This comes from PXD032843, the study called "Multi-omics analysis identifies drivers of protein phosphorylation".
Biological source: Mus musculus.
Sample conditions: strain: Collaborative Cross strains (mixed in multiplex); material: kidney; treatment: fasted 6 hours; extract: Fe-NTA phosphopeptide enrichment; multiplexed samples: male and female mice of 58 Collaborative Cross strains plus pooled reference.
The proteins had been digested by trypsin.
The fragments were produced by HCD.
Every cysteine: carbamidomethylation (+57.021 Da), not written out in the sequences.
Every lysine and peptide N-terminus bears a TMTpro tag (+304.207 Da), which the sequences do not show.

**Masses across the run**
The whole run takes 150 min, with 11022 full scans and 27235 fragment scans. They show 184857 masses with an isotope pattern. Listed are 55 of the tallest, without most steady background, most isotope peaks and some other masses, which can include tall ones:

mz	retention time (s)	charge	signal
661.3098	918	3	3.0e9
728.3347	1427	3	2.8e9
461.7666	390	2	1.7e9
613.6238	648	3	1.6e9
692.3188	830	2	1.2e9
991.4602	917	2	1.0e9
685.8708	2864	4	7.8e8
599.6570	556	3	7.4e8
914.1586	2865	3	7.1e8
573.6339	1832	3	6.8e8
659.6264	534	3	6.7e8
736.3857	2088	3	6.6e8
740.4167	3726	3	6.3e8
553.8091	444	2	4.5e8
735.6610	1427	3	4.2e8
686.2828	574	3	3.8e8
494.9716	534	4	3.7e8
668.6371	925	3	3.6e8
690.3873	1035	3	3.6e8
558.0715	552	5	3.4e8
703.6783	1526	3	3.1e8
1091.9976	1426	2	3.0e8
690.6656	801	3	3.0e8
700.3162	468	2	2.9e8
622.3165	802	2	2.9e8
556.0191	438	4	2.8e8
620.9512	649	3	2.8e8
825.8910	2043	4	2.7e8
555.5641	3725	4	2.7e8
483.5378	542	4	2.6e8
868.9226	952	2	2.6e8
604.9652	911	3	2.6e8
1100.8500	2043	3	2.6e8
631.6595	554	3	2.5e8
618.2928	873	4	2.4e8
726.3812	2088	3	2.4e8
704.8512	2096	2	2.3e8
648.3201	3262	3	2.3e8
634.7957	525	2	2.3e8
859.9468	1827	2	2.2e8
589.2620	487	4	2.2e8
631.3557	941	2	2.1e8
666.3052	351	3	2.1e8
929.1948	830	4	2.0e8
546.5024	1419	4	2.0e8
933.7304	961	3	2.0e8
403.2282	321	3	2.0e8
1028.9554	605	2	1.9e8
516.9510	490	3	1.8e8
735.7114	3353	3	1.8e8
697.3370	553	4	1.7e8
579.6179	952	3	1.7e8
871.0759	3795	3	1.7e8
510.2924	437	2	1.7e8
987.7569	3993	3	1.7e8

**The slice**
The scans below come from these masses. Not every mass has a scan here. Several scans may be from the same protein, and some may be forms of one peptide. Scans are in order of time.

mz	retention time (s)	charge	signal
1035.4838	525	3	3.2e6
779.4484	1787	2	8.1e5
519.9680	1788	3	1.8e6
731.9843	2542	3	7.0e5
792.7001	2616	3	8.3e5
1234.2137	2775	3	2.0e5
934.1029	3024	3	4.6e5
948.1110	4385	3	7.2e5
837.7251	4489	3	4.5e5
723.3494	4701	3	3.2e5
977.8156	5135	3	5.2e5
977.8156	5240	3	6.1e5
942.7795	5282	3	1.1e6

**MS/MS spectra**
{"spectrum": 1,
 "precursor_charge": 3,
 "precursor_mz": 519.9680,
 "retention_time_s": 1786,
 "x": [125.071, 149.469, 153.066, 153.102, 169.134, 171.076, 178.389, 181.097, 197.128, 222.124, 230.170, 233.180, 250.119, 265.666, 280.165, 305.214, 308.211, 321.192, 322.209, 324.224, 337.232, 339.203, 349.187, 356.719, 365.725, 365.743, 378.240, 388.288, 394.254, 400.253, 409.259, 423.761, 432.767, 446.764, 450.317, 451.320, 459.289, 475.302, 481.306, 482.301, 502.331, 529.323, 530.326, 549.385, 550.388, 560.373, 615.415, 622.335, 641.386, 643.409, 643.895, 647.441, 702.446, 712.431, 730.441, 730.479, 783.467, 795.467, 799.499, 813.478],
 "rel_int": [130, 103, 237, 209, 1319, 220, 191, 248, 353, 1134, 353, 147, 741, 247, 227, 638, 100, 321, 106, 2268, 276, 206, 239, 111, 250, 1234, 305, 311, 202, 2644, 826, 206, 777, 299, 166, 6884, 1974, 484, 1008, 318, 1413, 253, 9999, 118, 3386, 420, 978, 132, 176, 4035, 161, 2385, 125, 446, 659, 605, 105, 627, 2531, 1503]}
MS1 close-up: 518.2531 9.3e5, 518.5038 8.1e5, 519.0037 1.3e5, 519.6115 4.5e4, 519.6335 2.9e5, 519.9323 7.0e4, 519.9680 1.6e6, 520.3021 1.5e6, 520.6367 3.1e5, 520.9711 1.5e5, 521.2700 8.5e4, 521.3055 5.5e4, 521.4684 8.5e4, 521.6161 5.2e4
Peaks accounted for:
| m/z | ion |
|---|---|
| 169.134 | internal-PV-28 |
| 197.128 | internal-PV |
| 305.214 | cleaved tag |
| 324.224 | y3^2 |
| 365.743 | y4-98^2 |
| 409.259 | y5-98^2 |
| 451.320 | y1 |
| 459.289 | b2 |
| 502.331 | a3 |
| 530.326 | b3 |
| 550.388 | y2 |
| 615.415 | a4 |
| 643.409 | b4 |
| 647.441 | y3 |
| 702.446 | a5 |
| 712.431 | b5-18 |
| 730.441 | b5 |
| 730.479 | y4-98 |
| 813.478 | b6-98 |
Proposed peptides:
1) PGAIST(ph)PVK - 0.99

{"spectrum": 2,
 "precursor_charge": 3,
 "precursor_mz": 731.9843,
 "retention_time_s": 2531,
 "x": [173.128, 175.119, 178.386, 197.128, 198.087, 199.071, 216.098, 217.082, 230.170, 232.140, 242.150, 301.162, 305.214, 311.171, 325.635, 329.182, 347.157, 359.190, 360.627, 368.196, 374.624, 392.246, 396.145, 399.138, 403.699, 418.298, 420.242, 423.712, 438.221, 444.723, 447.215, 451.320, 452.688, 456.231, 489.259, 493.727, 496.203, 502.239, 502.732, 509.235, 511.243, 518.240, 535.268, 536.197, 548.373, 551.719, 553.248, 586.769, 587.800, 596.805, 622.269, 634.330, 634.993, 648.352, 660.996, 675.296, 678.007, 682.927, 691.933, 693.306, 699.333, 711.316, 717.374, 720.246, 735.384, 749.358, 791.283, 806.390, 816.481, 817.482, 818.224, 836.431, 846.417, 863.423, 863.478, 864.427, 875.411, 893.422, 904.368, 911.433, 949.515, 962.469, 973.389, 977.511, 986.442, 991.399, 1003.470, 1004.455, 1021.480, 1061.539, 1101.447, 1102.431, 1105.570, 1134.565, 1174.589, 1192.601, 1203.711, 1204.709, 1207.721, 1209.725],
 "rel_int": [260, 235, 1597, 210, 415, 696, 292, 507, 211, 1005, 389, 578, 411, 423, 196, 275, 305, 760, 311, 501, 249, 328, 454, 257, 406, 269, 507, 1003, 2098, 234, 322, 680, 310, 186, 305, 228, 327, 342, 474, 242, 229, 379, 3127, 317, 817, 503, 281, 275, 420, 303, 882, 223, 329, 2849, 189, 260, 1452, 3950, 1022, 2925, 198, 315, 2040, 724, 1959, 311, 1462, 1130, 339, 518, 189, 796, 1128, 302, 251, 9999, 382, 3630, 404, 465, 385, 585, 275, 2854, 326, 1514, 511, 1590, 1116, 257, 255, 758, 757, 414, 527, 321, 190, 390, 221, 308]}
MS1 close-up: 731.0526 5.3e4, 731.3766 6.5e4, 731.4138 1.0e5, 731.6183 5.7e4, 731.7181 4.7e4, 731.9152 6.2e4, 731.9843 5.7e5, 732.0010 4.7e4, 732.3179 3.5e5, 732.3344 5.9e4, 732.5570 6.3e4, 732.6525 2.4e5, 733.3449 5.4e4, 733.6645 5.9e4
Peaks accounted for:
| m/z | ion |
|---|---|
| 175.119 | y1 |
| 198.087 | internal-QS-18 |
| 199.071 | internal-SE-18 |
| 216.098 | internal-QS |
| 217.082 | internal-SE |
| 232.140 | y2 |
| 242.150 | internal-IQ |
| 301.162 | y3-98 |
| 305.214 | cleaved tag |
| 311.171 | internal-IQS-18 |
| 329.182 | internal-IQS |
| 360.627 | y6-98^2 |
| 392.246 | a1 |
| 396.145 | y7-98^2 |
| 399.138 | y3 |
| 420.242 | b1 |
| 438.221 | y4-98 |
| 452.688 | y8-98^2 |
| 496.203 | y9-98^2 |
| 535.268 | b2 |
| 536.197 | y4 |
| 553.248 | y5-98 |
| 648.352 | b3 |
| 717.374 | b4-18 |
| 720.246 | y6-98 |
| 735.384 | b4 |
| 791.283 | y7-98 |
| 818.224 | y6 |
| 836.431 | a5 |
| 846.417 | b5-18 |
| 864.427 | b5 |
| 904.368 | y8-98 |
| 949.515 | a6 |
| 973.389 | b14-17^2 |
| 977.511 | b6 |
| 991.399 | y9-98 |
| 1105.570 | b7 |
| 1174.589 | b8-18 |
| 1192.601 | b8 |
Proposed peptides:
1) DDISEIQSLAS(ph)DHS(ph)GR - 0.99

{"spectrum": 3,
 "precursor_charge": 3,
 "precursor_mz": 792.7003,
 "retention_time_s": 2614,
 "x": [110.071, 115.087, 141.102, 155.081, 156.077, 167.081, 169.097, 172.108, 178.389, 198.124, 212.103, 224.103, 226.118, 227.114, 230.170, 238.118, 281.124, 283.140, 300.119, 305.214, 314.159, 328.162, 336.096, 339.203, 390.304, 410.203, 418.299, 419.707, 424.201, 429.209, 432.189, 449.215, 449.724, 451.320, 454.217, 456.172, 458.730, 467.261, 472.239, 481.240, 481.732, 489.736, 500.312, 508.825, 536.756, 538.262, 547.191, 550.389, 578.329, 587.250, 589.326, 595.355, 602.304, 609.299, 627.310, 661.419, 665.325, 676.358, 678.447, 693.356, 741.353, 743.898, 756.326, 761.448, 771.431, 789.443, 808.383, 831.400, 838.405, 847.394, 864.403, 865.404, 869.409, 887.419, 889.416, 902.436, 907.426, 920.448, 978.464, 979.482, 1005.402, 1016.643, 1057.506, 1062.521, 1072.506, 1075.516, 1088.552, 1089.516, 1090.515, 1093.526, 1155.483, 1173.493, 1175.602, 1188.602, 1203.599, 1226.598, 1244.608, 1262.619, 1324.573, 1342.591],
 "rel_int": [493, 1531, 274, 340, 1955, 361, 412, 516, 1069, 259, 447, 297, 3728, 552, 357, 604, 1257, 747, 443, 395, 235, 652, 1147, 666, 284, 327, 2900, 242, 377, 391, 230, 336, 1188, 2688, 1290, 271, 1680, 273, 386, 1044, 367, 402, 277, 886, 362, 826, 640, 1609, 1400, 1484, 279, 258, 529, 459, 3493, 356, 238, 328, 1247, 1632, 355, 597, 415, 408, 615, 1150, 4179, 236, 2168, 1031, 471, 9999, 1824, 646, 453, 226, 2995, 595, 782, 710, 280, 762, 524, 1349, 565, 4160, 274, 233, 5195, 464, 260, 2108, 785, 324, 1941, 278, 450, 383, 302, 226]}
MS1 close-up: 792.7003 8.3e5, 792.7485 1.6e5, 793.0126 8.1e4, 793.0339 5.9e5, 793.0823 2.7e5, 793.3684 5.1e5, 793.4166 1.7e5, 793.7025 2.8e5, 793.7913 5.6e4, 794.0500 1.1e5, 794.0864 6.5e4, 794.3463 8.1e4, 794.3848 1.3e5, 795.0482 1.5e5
Peaks accounted for:
| m/z | ion |
|---|---|
| 110.071 | imm H |
| 141.102 | internal-PA-28 |
| 155.081 | internal-GP |
| 156.077 | y1 |
| 169.097 | internal-PA |
| 198.124 | internal-PQ-28 |
| 212.103 | internal-PN |
| 226.118 | internal-PQ |
| 227.114 | y2 |
| 283.140 | internal-GPQ |
| 305.214 | cleaved tag |
| 314.159 | y6^2 |
| 328.162 | y3 |
| 336.096 | internal-PAS(ph) |
| 339.203 | internal-PQL |
| 390.304 | a1 |
| 410.203 | internal-PNPT |
| 418.299 | b1 |
| 419.707 | y8^2 |
| 429.209 | y4 |
| 454.217 | y9-98^2 |
| 472.239 | internal-PTTTA |
| 489.736 | y10-98^2 |
| 538.262 | y11-98^2 |
| 547.191 | internal-PAS(ph)PN |
| 578.329 | b2 |
| 587.250 | y11^2 |
| 609.299 | y6-18 |
| 627.310 | y6 |
| 693.356 | b3 |
| 741.353 | y7 |
| 808.383 | b4 |
| 838.405 | y8 |
| 847.394 | b5-18 |
| 865.404 | b5 |
| 907.426 | y9-98 |
| 978.464 | y10-98 |
| 979.482 | y10-98 M+1 |
| 1005.402 | y9 |
| 1062.521 | a7 |
| 1072.506 | b7-18 |
| 1075.516 | y11-98 |
| 1090.515 | b7 |
| 1155.483 | y11-18 |
| 1173.493 | y11 |
| 1175.602 | a8 |
| 1188.602 | y12-98 |
| 1203.599 | b8 |
Proposed peptides:
1) LCDDGPQLPAS(ph)PNPTTTAH - 0.99

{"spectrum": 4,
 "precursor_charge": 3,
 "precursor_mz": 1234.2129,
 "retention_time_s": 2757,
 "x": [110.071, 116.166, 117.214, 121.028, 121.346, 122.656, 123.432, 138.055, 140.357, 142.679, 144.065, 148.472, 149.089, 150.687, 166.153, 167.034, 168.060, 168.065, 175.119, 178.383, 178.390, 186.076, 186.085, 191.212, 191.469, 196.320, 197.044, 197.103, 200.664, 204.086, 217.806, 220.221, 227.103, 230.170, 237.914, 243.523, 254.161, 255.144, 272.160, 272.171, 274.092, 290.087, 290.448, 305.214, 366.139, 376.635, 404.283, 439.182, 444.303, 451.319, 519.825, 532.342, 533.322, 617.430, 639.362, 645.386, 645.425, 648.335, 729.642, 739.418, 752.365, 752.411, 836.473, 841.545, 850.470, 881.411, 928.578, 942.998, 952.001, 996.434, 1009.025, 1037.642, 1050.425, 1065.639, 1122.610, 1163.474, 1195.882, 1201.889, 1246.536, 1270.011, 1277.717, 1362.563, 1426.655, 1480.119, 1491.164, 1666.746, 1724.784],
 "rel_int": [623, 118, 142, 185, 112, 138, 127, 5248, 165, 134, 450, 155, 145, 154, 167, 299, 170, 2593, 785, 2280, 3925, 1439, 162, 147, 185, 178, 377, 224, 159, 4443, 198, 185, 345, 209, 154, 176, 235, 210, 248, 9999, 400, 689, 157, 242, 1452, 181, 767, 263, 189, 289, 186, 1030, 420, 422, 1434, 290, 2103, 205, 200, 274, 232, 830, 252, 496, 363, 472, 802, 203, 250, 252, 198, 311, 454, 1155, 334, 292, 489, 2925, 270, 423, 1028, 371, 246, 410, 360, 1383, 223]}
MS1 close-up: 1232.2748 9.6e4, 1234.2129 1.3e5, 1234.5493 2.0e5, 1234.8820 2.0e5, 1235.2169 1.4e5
Peaks accounted for:
| m/z | ion |
|---|---|
| 110.071 | imm H |
| 175.119 | y1 |
| 254.161 | y2-18 |
| 255.144 | y2-17 |
| 272.171 | y2 |
| 305.214 | cleaved tag |
| 404.283 | b1 |
| 439.182 | internal-PDPE |
| 532.342 | b2 |
| 533.322 | b7^2 |
| 617.430 | a3 |
| 639.362 | b9^2 |
| 645.425 | b3 |
| 752.365 | y6 |
| 752.411 | b11^2 |
| 841.545 | b5 |
| 850.470 | b13^2 |
| 881.411 | y7 |
| 928.578 | b6 |
| 996.434 | y8 |
| 1037.642 | a7 |
| 1050.425 | y18-98^2 |
| 1065.639 | b7 |
| 1163.474 | y20-98^2 |
| 1246.536 | y10 |
| 1277.717 | b9 |
Proposed peptides:
1) VQIPVSHPDPEPVS(ph)DNEDDSYDEEVHDPR - 0.90
2) VQIPVSHPDPEPVSDNEDDS(ph)YDEEVHDPR - 0.05

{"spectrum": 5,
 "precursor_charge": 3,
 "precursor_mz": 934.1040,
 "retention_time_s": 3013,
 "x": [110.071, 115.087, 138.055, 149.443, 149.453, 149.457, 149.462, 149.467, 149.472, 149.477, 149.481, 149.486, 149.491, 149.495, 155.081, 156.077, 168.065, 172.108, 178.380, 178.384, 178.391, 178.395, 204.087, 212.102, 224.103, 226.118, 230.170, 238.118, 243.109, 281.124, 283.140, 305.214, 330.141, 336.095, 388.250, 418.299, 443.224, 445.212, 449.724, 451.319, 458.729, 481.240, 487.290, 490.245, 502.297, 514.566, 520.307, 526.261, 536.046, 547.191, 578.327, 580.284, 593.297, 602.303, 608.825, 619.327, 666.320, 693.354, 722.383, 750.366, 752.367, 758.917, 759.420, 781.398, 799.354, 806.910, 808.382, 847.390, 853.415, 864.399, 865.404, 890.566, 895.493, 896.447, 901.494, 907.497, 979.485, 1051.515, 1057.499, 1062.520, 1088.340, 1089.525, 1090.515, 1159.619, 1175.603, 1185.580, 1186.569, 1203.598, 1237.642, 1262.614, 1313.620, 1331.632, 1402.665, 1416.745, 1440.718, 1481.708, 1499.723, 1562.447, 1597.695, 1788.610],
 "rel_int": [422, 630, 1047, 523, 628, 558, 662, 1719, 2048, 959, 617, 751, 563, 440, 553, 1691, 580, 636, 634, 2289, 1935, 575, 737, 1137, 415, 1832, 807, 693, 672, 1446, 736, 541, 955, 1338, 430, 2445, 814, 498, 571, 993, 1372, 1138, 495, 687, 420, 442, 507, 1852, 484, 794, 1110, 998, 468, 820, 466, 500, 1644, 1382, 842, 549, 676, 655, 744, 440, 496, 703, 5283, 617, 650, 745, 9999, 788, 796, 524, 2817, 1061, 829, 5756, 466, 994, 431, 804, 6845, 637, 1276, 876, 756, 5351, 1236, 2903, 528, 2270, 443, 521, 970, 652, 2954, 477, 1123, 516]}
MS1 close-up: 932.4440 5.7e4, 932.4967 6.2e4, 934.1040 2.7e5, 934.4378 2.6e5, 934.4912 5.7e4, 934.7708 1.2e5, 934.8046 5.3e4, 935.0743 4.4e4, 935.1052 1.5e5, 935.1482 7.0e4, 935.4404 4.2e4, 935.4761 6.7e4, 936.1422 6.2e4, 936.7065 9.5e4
Compared with scan 3, this peptide measures about 424.21 Da heavier. The peaks in common include that scan's b1, b2, b3, b4, b5, b7, b8 and y1. Moved by the same mass, divided by the ion's charge: scan 3's y3 to 752.367 (y7 here), y4 to 853.415 (y8 here), y6 to 1051.515 (y10 here), y6^2 to 526.261 (y10^2 here), y8 to 1262.614 (y12 here).
Peaks accounted for:
| m/z | ion |
|---|---|
| 110.071 | imm H |
| 155.081 | internal-GP |
| 156.077 | y1 |
| 212.102 | internal-PN |
| 226.118 | internal-PQ |
| 243.109 | y2 |
| 283.140 | internal-GPQ |
| 305.214 | cleaved tag |
| 330.141 | y3 |
| 336.095 | internal-PAS(ph) |
| 418.299 | b1 |
| 443.224 | y4 |
| 526.261 | y10^2 |
| 547.191 | internal-PAS(ph)PN |
| 578.327 | b2 |
| 580.284 | y5 |
| 666.320 | y13-98^2 |
| 693.354 | b3 |
| 750.366 | y15-98^2 |
| 752.367 | y7 |
| 799.354 | y15^2 |
| 806.910 | y16-98^2 |
| 808.382 | b4 |
| 847.390 | b5-18 |
| 853.415 | y8 |
| 865.404 | b5 |
| 1051.515 | y10 |
| 1062.520 | a7 |
| 1090.515 | b7 |
| 1175.603 | a8 |
| 1185.580 | b8-18 |
| 1186.569 | b8-17 |
| 1203.598 | b8 |
| 1262.614 | y12 |
| 1331.632 | y13-98 |
| 1402.665 | y14-98 |
| 1440.718 | b11-98 |
| 1499.723 | y15-98 |
| 1597.695 | y15 |
Proposed peptides:
1) LCDDGPQLPAS(ph)PNPTTTAHLSSH - 0.99

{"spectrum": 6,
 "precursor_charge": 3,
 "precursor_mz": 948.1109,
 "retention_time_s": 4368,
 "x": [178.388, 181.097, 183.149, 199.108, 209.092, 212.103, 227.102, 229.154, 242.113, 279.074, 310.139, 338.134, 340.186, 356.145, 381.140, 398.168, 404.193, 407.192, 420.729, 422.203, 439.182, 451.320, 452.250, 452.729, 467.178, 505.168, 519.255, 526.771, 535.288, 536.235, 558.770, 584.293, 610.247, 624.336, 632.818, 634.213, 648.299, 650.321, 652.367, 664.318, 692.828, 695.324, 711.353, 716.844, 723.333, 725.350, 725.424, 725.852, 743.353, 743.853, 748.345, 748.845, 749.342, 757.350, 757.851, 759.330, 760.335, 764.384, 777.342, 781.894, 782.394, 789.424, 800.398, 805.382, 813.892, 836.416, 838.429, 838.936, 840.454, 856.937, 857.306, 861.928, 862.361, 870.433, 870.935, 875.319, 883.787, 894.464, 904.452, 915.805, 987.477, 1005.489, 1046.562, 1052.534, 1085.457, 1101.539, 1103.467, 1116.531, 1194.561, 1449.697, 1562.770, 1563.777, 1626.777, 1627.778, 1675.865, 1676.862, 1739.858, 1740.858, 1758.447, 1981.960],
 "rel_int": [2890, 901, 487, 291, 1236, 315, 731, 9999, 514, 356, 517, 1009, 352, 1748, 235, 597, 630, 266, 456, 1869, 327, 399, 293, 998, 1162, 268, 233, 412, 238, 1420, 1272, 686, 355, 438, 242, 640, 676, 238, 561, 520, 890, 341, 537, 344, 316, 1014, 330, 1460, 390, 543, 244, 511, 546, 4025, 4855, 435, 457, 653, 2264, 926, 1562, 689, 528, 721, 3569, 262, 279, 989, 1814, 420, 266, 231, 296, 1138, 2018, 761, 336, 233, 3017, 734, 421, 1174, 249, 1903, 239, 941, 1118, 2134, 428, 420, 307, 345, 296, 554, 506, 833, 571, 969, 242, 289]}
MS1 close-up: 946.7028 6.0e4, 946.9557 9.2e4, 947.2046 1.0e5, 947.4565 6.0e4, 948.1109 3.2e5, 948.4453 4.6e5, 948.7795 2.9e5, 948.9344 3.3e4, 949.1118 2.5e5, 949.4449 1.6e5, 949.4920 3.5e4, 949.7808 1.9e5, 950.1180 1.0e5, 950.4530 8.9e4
Peaks accounted for:
| m/z | ion |
|---|---|
| 181.097 | internal-PT-18 |
| 199.108 | internal-PT |
| 209.092 | internal-PE-18 |
| 212.103 | internal-PN |
| 227.102 | internal-PE |
| 229.154 | y2 |
| 310.139 | internal-PDP |
| 338.134 | internal-PEE-18 |
| 340.186 | y3-18 |
| 356.145 | internal-PEE |
| 398.168 | internal-PNGE |
| 452.250 | b1 |
| 452.729 | b5^2 |
| 558.770 | b7^2 |
| 584.293 | y5 |
| 610.247 | internal-PDPNGE |
| 624.336 | internal-PNGELL |
| 652.367 | b3 |
| 664.318 | b9^2 |
| 692.828 | b10^2 |
| 725.424 | b4-64 |
| 748.345 | b11-18^2 |
| 757.350 | b11^2 |
| 757.851 | b11^2 M+1 |
| 764.384 | y7-18 |
| 782.394 | y7 |
| 789.424 | b4 |
| 805.382 | b12-17^2 |
| 813.892 | b12^2 |
| 840.454 | b5-64 |
| 861.928 | b13-17^2 |
| 870.433 | b13^2 |
| 870.935 | b13^2 M+1 |
| 904.452 | b5 |
| 1005.489 | y10-98 |
| 1052.534 | b7-64 |
| 1085.457 | y10-18 |
| 1103.467 | y10 |
| 1116.531 | b7 |
| 1449.697 | b11-64 |
| 1562.770 | b12-64 |
| 1563.777 | b12-64 M+1 |
| 1626.777 | b12 |
| 1627.778 | b12 M+1 |
| 1675.865 | b13-64 |
| 1676.862 | b13-64 M+1 |
| 1739.858 | b13 |
| 1740.858 | b13 M+1 |
Proposed peptides:
1) M(ox)LSHDPDPNGELLPGS(ph)PTPEEPI - 0.80
2) M(ox)LSHDPDPNGELLPGSPT(ph)PEEPI - 0.15

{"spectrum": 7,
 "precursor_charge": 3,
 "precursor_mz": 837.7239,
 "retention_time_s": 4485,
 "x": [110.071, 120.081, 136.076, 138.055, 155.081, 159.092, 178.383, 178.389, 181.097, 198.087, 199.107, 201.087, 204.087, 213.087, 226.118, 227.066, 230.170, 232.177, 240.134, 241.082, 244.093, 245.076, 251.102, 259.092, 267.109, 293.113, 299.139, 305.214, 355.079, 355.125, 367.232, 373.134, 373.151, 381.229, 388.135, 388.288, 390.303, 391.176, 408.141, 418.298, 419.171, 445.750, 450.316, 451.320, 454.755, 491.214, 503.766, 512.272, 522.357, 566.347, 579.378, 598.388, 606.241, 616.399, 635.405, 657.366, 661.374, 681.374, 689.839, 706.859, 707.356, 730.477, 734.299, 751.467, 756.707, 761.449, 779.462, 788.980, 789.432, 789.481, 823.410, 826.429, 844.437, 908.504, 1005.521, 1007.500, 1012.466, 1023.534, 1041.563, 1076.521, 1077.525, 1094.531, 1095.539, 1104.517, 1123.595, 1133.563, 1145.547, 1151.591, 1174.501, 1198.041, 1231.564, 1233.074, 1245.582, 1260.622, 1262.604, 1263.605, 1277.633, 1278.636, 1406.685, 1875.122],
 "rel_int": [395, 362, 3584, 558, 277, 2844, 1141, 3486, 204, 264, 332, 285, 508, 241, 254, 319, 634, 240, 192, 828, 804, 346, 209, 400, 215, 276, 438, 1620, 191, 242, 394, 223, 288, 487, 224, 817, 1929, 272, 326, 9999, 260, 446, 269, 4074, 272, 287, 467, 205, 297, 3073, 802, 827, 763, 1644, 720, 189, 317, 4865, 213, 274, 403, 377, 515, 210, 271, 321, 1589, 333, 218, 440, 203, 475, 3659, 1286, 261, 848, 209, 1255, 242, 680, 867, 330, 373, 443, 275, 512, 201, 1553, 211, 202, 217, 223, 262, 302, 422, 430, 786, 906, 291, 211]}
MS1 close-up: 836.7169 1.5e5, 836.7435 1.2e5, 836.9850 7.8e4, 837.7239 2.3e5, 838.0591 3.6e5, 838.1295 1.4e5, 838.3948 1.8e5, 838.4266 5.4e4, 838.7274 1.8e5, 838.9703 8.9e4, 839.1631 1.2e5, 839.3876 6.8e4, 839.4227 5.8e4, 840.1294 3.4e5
Peaks accounted for:
| m/z | ion |
|---|---|
| 136.076 | imm Y |
| 159.092 | imm W |
| 181.097 | internal-PT-18 |
| 199.107 | internal-PT |
| 227.066 | internal-ED-18 |
| 244.093 | internal-DQ |
| 245.076 | internal-ED |
| 293.113 | internal-YE |
| 305.214 | cleaved tag |
| 355.125 | internal-EDQ-18 |
| 373.134 | internal-EDQ |
| 390.303 | a1 |
| 408.141 | internal-YED |
| 418.298 | b1 |
| 451.320 | y1 |
| 491.214 | internal-PTYE |
| 566.347 | y2 |
| 598.388 | b3-18 |
| 606.241 | internal-PTYED |
| 616.399 | b3 |
| 681.374 | y3 |
| 734.299 | internal-PTYEDQ |
| 751.467 | a4 |
| 761.449 | b4-18 |
| 779.462 | b4 |
| 826.429 | y4-18 |
| 844.437 | y4 |
| 908.504 | b5 |
| 1005.521 | b6-18 |
| 1007.500 | y5 |
| 1023.534 | b6 |
| 1076.521 | y6-98 |
| 1077.525 | y6-98 M+1 |
| 1123.595 | a7 |
| 1151.591 | b7 |
| 1174.501 | y6 |
| 1262.604 | y7-98 |
| 1263.605 | y7-98 M+1 |
| 1406.685 | b9-98 |
Proposed peptides:
1) IPTYEDQWS(ph)YYDDK - 0.99

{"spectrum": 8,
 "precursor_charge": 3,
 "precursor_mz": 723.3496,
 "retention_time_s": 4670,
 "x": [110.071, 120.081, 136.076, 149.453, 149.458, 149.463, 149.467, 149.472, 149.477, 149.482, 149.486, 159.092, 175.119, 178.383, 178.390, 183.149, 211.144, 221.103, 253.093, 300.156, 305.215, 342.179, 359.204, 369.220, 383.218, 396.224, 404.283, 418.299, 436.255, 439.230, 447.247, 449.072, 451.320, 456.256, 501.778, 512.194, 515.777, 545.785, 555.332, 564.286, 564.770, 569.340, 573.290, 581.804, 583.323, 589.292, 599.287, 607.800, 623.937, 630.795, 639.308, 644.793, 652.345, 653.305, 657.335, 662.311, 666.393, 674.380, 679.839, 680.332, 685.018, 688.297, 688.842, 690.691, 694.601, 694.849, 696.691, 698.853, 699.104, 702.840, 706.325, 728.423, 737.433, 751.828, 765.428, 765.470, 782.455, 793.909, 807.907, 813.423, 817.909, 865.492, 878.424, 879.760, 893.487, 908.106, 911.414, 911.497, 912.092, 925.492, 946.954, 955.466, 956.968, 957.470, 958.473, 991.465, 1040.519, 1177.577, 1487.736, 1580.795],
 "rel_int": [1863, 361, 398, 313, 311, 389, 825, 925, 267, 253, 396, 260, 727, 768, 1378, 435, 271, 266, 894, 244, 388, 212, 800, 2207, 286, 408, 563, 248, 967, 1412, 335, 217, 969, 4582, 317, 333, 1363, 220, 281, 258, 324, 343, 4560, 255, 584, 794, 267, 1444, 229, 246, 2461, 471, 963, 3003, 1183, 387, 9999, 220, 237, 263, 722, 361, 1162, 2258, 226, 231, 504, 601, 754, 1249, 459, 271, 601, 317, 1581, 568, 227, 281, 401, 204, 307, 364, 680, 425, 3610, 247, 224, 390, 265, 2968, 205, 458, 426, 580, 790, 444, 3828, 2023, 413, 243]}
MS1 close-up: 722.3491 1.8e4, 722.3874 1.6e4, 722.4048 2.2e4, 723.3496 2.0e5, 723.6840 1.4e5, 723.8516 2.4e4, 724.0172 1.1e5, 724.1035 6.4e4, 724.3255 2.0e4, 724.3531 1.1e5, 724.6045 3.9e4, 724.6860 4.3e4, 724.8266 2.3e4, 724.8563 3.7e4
Peaks accounted for:
| m/z | ion |
|---|---|
| 110.071 | imm H |
| 120.081 | imm F |
| 175.119 | y1 |
| 183.149 | internal-PL-28 |
| 211.144 | internal-PL |
| 253.093 | internal-HD |
| 305.215 | cleaved tag |
| 342.179 | y3-17 |
| 359.204 | y3 |
| 436.255 | b1 |
| 439.230 | y4-17 |
| 456.256 | y4 |
| 512.194 | internal-HDCV |
| 515.777 | b6-98^2 |
| 555.332 | a2 |
| 564.770 | b6^2 |
| 569.340 | y5 |
| 573.290 | b7-98^2 |
| 583.323 | b2 |
| 589.292 | y10^2 |
| 652.345 | b3-98 |
| 666.393 | y6 |
| 690.691 | prec-98^3 |
| 702.840 | b9-98^2 |
| 751.828 | b9^2 |
| 765.428 | b4-98 |
| 807.907 | b11-98^2 |
| 817.909 | y14-98^2 |
| 893.487 | b5-98 |
| 925.492 | y8 |
| 991.465 | b5 |
| 1040.519 | y9 |
| 1177.577 | y10 |
| 1487.736 | y13-98 |
Proposed peptides:
1) MFS(ph)LQHDCVPLPPSR - 0.99

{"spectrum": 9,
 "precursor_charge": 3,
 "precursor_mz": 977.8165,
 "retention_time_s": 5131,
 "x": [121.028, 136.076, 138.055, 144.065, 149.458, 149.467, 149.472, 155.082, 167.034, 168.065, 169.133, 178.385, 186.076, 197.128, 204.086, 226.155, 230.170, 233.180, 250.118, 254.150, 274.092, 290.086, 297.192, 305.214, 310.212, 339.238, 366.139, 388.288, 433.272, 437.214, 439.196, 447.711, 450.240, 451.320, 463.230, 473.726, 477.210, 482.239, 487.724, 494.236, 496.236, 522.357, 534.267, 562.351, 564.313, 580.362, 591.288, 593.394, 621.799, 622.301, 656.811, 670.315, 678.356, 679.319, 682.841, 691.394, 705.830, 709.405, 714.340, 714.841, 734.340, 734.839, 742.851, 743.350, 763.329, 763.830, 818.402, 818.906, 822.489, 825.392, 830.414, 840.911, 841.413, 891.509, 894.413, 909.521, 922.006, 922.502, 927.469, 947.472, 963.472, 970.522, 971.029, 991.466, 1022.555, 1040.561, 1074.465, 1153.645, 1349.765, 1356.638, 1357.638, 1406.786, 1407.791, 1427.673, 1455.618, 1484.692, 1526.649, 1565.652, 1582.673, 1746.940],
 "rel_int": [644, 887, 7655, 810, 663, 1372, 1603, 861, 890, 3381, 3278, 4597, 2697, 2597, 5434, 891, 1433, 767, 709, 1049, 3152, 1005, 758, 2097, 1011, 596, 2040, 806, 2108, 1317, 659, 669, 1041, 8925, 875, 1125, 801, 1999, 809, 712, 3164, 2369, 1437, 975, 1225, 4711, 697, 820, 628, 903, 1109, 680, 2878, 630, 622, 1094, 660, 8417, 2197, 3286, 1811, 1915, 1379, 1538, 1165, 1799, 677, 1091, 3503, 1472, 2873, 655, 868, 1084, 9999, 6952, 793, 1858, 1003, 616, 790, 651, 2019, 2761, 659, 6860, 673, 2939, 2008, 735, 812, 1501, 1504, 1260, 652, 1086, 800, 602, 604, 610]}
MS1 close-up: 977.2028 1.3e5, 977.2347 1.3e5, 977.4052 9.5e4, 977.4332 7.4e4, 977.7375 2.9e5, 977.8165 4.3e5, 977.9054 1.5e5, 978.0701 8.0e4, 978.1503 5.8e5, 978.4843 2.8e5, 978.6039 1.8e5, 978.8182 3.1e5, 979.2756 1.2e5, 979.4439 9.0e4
Peaks accounted for:
| m/z | ion |
|---|---|
| 155.082 | internal-PG |
| 169.133 | internal-PV-28 |
| 197.128 | internal-PV |
| 254.150 | internal-GPV |
| 305.214 | cleaved tag |
| 310.212 | internal-PVI |
| 433.272 | b1 |
| 437.214 | internal-PPGNA |
| 451.320 | y1 |
| 463.230 | internal-PPPGN |
| 494.236 | internal-PPGNAG |
| 534.267 | internal-PPPGNA |
| 562.351 | y2-18 |
| 564.313 | b2 |
| 580.362 | y2 |
| 678.356 | b3 |
| 691.394 | y3-18 |
| 709.405 | y3 |
| 822.489 | y4 |
| 825.392 | b4 |
| 891.509 | y5-18 |
| 894.413 | b5-98 |
| 909.521 | y5 |
| 922.006 | y15^2 |
| 970.522 | y16^2 |
| 991.466 | b6-98 |
| 1022.555 | y6-18 |
| 1040.561 | y6 |
| 1153.645 | y7 |
| 1349.765 | y9 |
| 1356.638 | b10-98 |
| 1357.638 | b10-98 M+1 |
| 1406.786 | y10 |
| 1407.791 | y10 M+1 |
| 1427.673 | b11-98 |
| 1484.692 | b12-98 |
| 1565.652 | b12-17 |
| 1582.673 | b12 |
Proposed peptides:
1) QMNM(ox)S(ph)PPPGNAGPVIMSLEEK - 0.99

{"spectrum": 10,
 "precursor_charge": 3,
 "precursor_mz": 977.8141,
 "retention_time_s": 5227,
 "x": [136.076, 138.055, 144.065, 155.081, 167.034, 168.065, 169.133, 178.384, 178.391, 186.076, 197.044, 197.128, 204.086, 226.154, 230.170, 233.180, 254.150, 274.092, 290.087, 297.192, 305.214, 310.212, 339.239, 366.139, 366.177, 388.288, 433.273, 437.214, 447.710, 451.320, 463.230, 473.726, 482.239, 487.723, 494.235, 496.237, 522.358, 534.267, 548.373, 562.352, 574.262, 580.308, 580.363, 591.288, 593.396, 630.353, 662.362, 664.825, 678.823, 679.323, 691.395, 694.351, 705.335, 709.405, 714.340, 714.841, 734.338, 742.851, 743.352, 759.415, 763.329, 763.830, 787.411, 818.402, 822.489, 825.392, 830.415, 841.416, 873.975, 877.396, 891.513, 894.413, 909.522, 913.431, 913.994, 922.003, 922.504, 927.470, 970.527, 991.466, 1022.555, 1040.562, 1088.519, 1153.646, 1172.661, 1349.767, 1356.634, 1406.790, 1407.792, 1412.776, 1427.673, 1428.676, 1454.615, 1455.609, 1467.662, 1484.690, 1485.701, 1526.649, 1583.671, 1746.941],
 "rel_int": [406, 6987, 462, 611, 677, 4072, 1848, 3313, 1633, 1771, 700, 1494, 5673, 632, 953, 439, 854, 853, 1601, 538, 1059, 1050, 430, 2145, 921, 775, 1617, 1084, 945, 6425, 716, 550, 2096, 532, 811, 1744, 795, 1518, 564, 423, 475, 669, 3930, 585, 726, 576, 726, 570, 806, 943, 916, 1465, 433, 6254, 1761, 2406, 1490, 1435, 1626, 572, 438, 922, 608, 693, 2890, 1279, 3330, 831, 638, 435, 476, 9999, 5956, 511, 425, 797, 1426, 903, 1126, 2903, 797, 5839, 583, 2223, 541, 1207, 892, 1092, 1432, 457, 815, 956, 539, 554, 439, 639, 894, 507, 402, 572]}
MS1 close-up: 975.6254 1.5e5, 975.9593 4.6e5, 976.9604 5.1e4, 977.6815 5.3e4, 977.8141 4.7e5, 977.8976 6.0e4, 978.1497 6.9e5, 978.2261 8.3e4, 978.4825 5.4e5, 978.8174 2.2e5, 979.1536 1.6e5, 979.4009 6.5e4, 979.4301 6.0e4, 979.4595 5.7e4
The same precursor as scan 9, but 2 min later. A modification may sit on another residue here, which would move the fragments between the two sites. Recurring here: that scan's y4, y5, y6, y7, y9, y10, y15^2 and y16^2.
Peaks accounted for:
| m/z | ion |
|---|---|
| 155.081 | internal-PG |
| 169.133 | internal-PV-28 |
| 197.128 | internal-PV |
| 254.150 | internal-GPV |
| 305.214 | cleaved tag |
| 310.212 | internal-PVI |
| 366.177 | internal-PPGN |
| 433.273 | b1 |
| 437.214 | internal-PPGNA |
| 451.320 | y1 |
| 463.230 | internal-PPPGN |
| 494.235 | internal-PPGNAG |
| 534.267 | internal-PPPGNA |
| 562.352 | y2-18 |
| 580.308 | b2 |
| 580.363 | y2 |
| 630.353 | b3-64 |
| 691.395 | y3-18 |
| 694.351 | b3 |
| 709.405 | y3 |
| 822.489 | y4 |
| 825.392 | b4 |
| 891.513 | y5-18 |
| 894.413 | b5-98 |
| 909.522 | y5 |
| 922.003 | y15^2 |
| 922.504 | y15^2 M+1 |
| 970.527 | y16^2 |
| 991.466 | b6-98 |
| 1022.555 | y6-18 |
| 1040.562 | y6 |
| 1088.519 | b7-98 |
| 1153.646 | y7 |
| 1349.767 | y9 |
| 1356.634 | b10-98 |
| 1406.790 | y10 |
| 1407.792 | y10 M+1 |
| 1427.673 | b11-98 |
| 1428.676 | b11-98 M+1 |
| 1454.615 | b10 |
| 1455.609 | b10 M+1 |
| 1484.690 | b12-98 |
| 1485.701 | b12-98 M+1 |
Proposed peptides:
1) QM(ox)NMS(ph)PPPGNAGPVIMSLEEK - 0.99

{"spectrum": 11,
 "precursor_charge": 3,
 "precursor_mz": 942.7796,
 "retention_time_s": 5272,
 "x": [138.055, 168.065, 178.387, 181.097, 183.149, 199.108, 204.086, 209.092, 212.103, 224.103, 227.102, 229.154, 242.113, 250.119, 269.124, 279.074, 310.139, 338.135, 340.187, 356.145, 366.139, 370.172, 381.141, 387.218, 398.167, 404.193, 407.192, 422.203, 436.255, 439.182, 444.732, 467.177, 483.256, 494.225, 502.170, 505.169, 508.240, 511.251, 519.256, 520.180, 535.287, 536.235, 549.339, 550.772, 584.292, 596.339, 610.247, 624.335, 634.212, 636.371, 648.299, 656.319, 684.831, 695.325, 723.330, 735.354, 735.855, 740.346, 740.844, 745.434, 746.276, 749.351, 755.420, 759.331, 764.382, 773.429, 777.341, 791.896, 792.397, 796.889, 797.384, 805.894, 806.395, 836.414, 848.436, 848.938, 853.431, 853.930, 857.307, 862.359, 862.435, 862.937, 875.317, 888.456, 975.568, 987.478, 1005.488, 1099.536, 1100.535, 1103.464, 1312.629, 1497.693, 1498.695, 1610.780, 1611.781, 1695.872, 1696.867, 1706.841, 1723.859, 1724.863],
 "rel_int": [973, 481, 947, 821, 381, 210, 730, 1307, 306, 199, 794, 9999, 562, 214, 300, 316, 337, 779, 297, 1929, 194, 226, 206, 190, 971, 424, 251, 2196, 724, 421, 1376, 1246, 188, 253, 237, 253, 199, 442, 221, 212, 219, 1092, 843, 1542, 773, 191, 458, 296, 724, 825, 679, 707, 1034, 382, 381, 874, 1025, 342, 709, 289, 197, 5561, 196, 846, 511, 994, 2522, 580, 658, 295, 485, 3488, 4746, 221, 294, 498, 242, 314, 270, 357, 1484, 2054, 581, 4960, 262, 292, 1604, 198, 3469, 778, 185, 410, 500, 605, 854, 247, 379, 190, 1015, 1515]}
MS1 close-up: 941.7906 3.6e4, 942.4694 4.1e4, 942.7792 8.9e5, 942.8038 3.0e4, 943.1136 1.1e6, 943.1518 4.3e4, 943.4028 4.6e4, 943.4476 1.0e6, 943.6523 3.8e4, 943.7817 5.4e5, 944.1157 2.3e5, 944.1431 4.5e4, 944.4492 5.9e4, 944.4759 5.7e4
Peaks accounted for:
| m/z | ion |
|---|---|
| 199.108 | internal-PE-28 |
| 209.092 | internal-PE-18 |
| 212.103 | internal-PN |
| 224.103 | internal-PGS-18 |
| 227.102 | internal-PE |
| 229.154 | y2 |
| 242.113 | internal-PGS |
| 269.124 | internal-PNG |
| 279.074 | internal-PT(ph) |
| 310.139 | internal-PDP |
| 338.135 | internal-PEE-18 |
| 340.187 | y3-18 |
| 356.145 | internal-PEE |
| 387.218 | b4^2 |
| 398.167 | internal-PNGE |
| 436.255 | b1 |
| 444.732 | b5^2 |
| 505.169 | internal-PT(ph)PE |
| 511.251 | internal-PNGEL |
| 520.180 | internal-PGSPT(ph) |
| 549.339 | b2 |
| 550.772 | b7^2 |
| 584.292 | y5 |
| 610.247 | internal-PDPNGE |
| 624.335 | internal-PNGELL |
| 634.212 | internal-PT(ph)PEE |
| 636.371 | b3 |
| 656.319 | b9^2 |
| 684.831 | b10^2 |
| 740.346 | b11-18^2 |
| 740.844 | b11-17^2 |
| 745.434 | a4 |
| 749.351 | b11^2 |
| 755.420 | b4-18 |
| 764.382 | y7-98 |
| 773.429 | b4 |
| 796.889 | b12-18^2 |
| 797.384 | b12-17^2 |
| 805.894 | b12^2 |
| 806.395 | b12^2 M+1 |
| 853.431 | b13-18^2 |
| 853.930 | b13-17^2 |
| 862.359 | y7 |
| 862.435 | b13^2 |
| 862.937 | b13^2 M+1 |
| 888.456 | b5 |
| 1005.488 | y10-98 |
| 1100.535 | b7 |
| 1103.464 | y10 |
| 1497.693 | b11 |
| 1498.695 | b11 M+1 |
| 1610.780 | b12 |
| 1611.781 | b12 M+1 |
| 1695.872 | a13 |
| 1696.867 | a13 M+1 |
| 1706.841 | b13-17 |
| 1723.859 | b13 |
| 1724.863 | b13 M+1 |
Proposed peptides:
1) MLSHDPDPNGELLPGSPT(ph)PEEPI - 0.60
2) MLSHDPDPNGELLPGS(ph)PTPEEPI - 0.40

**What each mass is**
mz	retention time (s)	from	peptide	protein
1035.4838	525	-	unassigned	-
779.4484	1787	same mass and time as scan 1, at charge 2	PGAIST(ph)PVK	Tjp1
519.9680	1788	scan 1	PGAIST(ph)PVK	Tjp1
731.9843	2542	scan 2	DDISEIQSLAS(ph)DHS(ph)GR	Tjp1
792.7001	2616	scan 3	LCDDGPQLPAS(ph)PNPTTTAH	Sorbs3
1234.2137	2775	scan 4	VQIPVSHPDPEPVS(ph)DNEDDSYDEEVHDPR (site uncertain)	Tjp1
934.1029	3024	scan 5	LCDDGPQLPAS(ph)PNPTTTAHLSSH	Sorbs3
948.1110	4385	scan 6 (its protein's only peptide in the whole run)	M(ox)LSHDPDPNGELLPGS(ph)PTPEEPI (site uncertain)	Slc16a2 (rests on one peptide)
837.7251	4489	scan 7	IPTYEDQWS(ph)YYDDK	Tjp1
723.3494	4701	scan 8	MFS(ph)LQHDCVPLPPSR	Ripk1
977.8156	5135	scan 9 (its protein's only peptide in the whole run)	QMNM(ox)S(ph)PPPGNAGPVIMSLEEK	Pabpn1 (rests on one peptide)
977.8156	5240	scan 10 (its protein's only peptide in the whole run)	QM(ox)NMS(ph)PPPGNAGPVIMSLEEK	Pabpn1 (rests on one peptide)
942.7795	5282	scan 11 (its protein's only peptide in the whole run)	MLSHDPDPNGELLPGSPT(ph)PEEPI (site uncertain)	Slc16a2 (rests on one peptide)

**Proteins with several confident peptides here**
- Scans 1, 2, 4 and 7: 4 peptides of Tight junction protein 1 (Tjp1, P39447). These scans cover residues 112-140, 287-302, 349-357 and 1084-1097 of its 1745 residues.
- Scans 3 and 5: 2 peptides of Vinexin (Sorbs3, Q9R1Z8). These scans cover residues 584-606 of its 733 residues.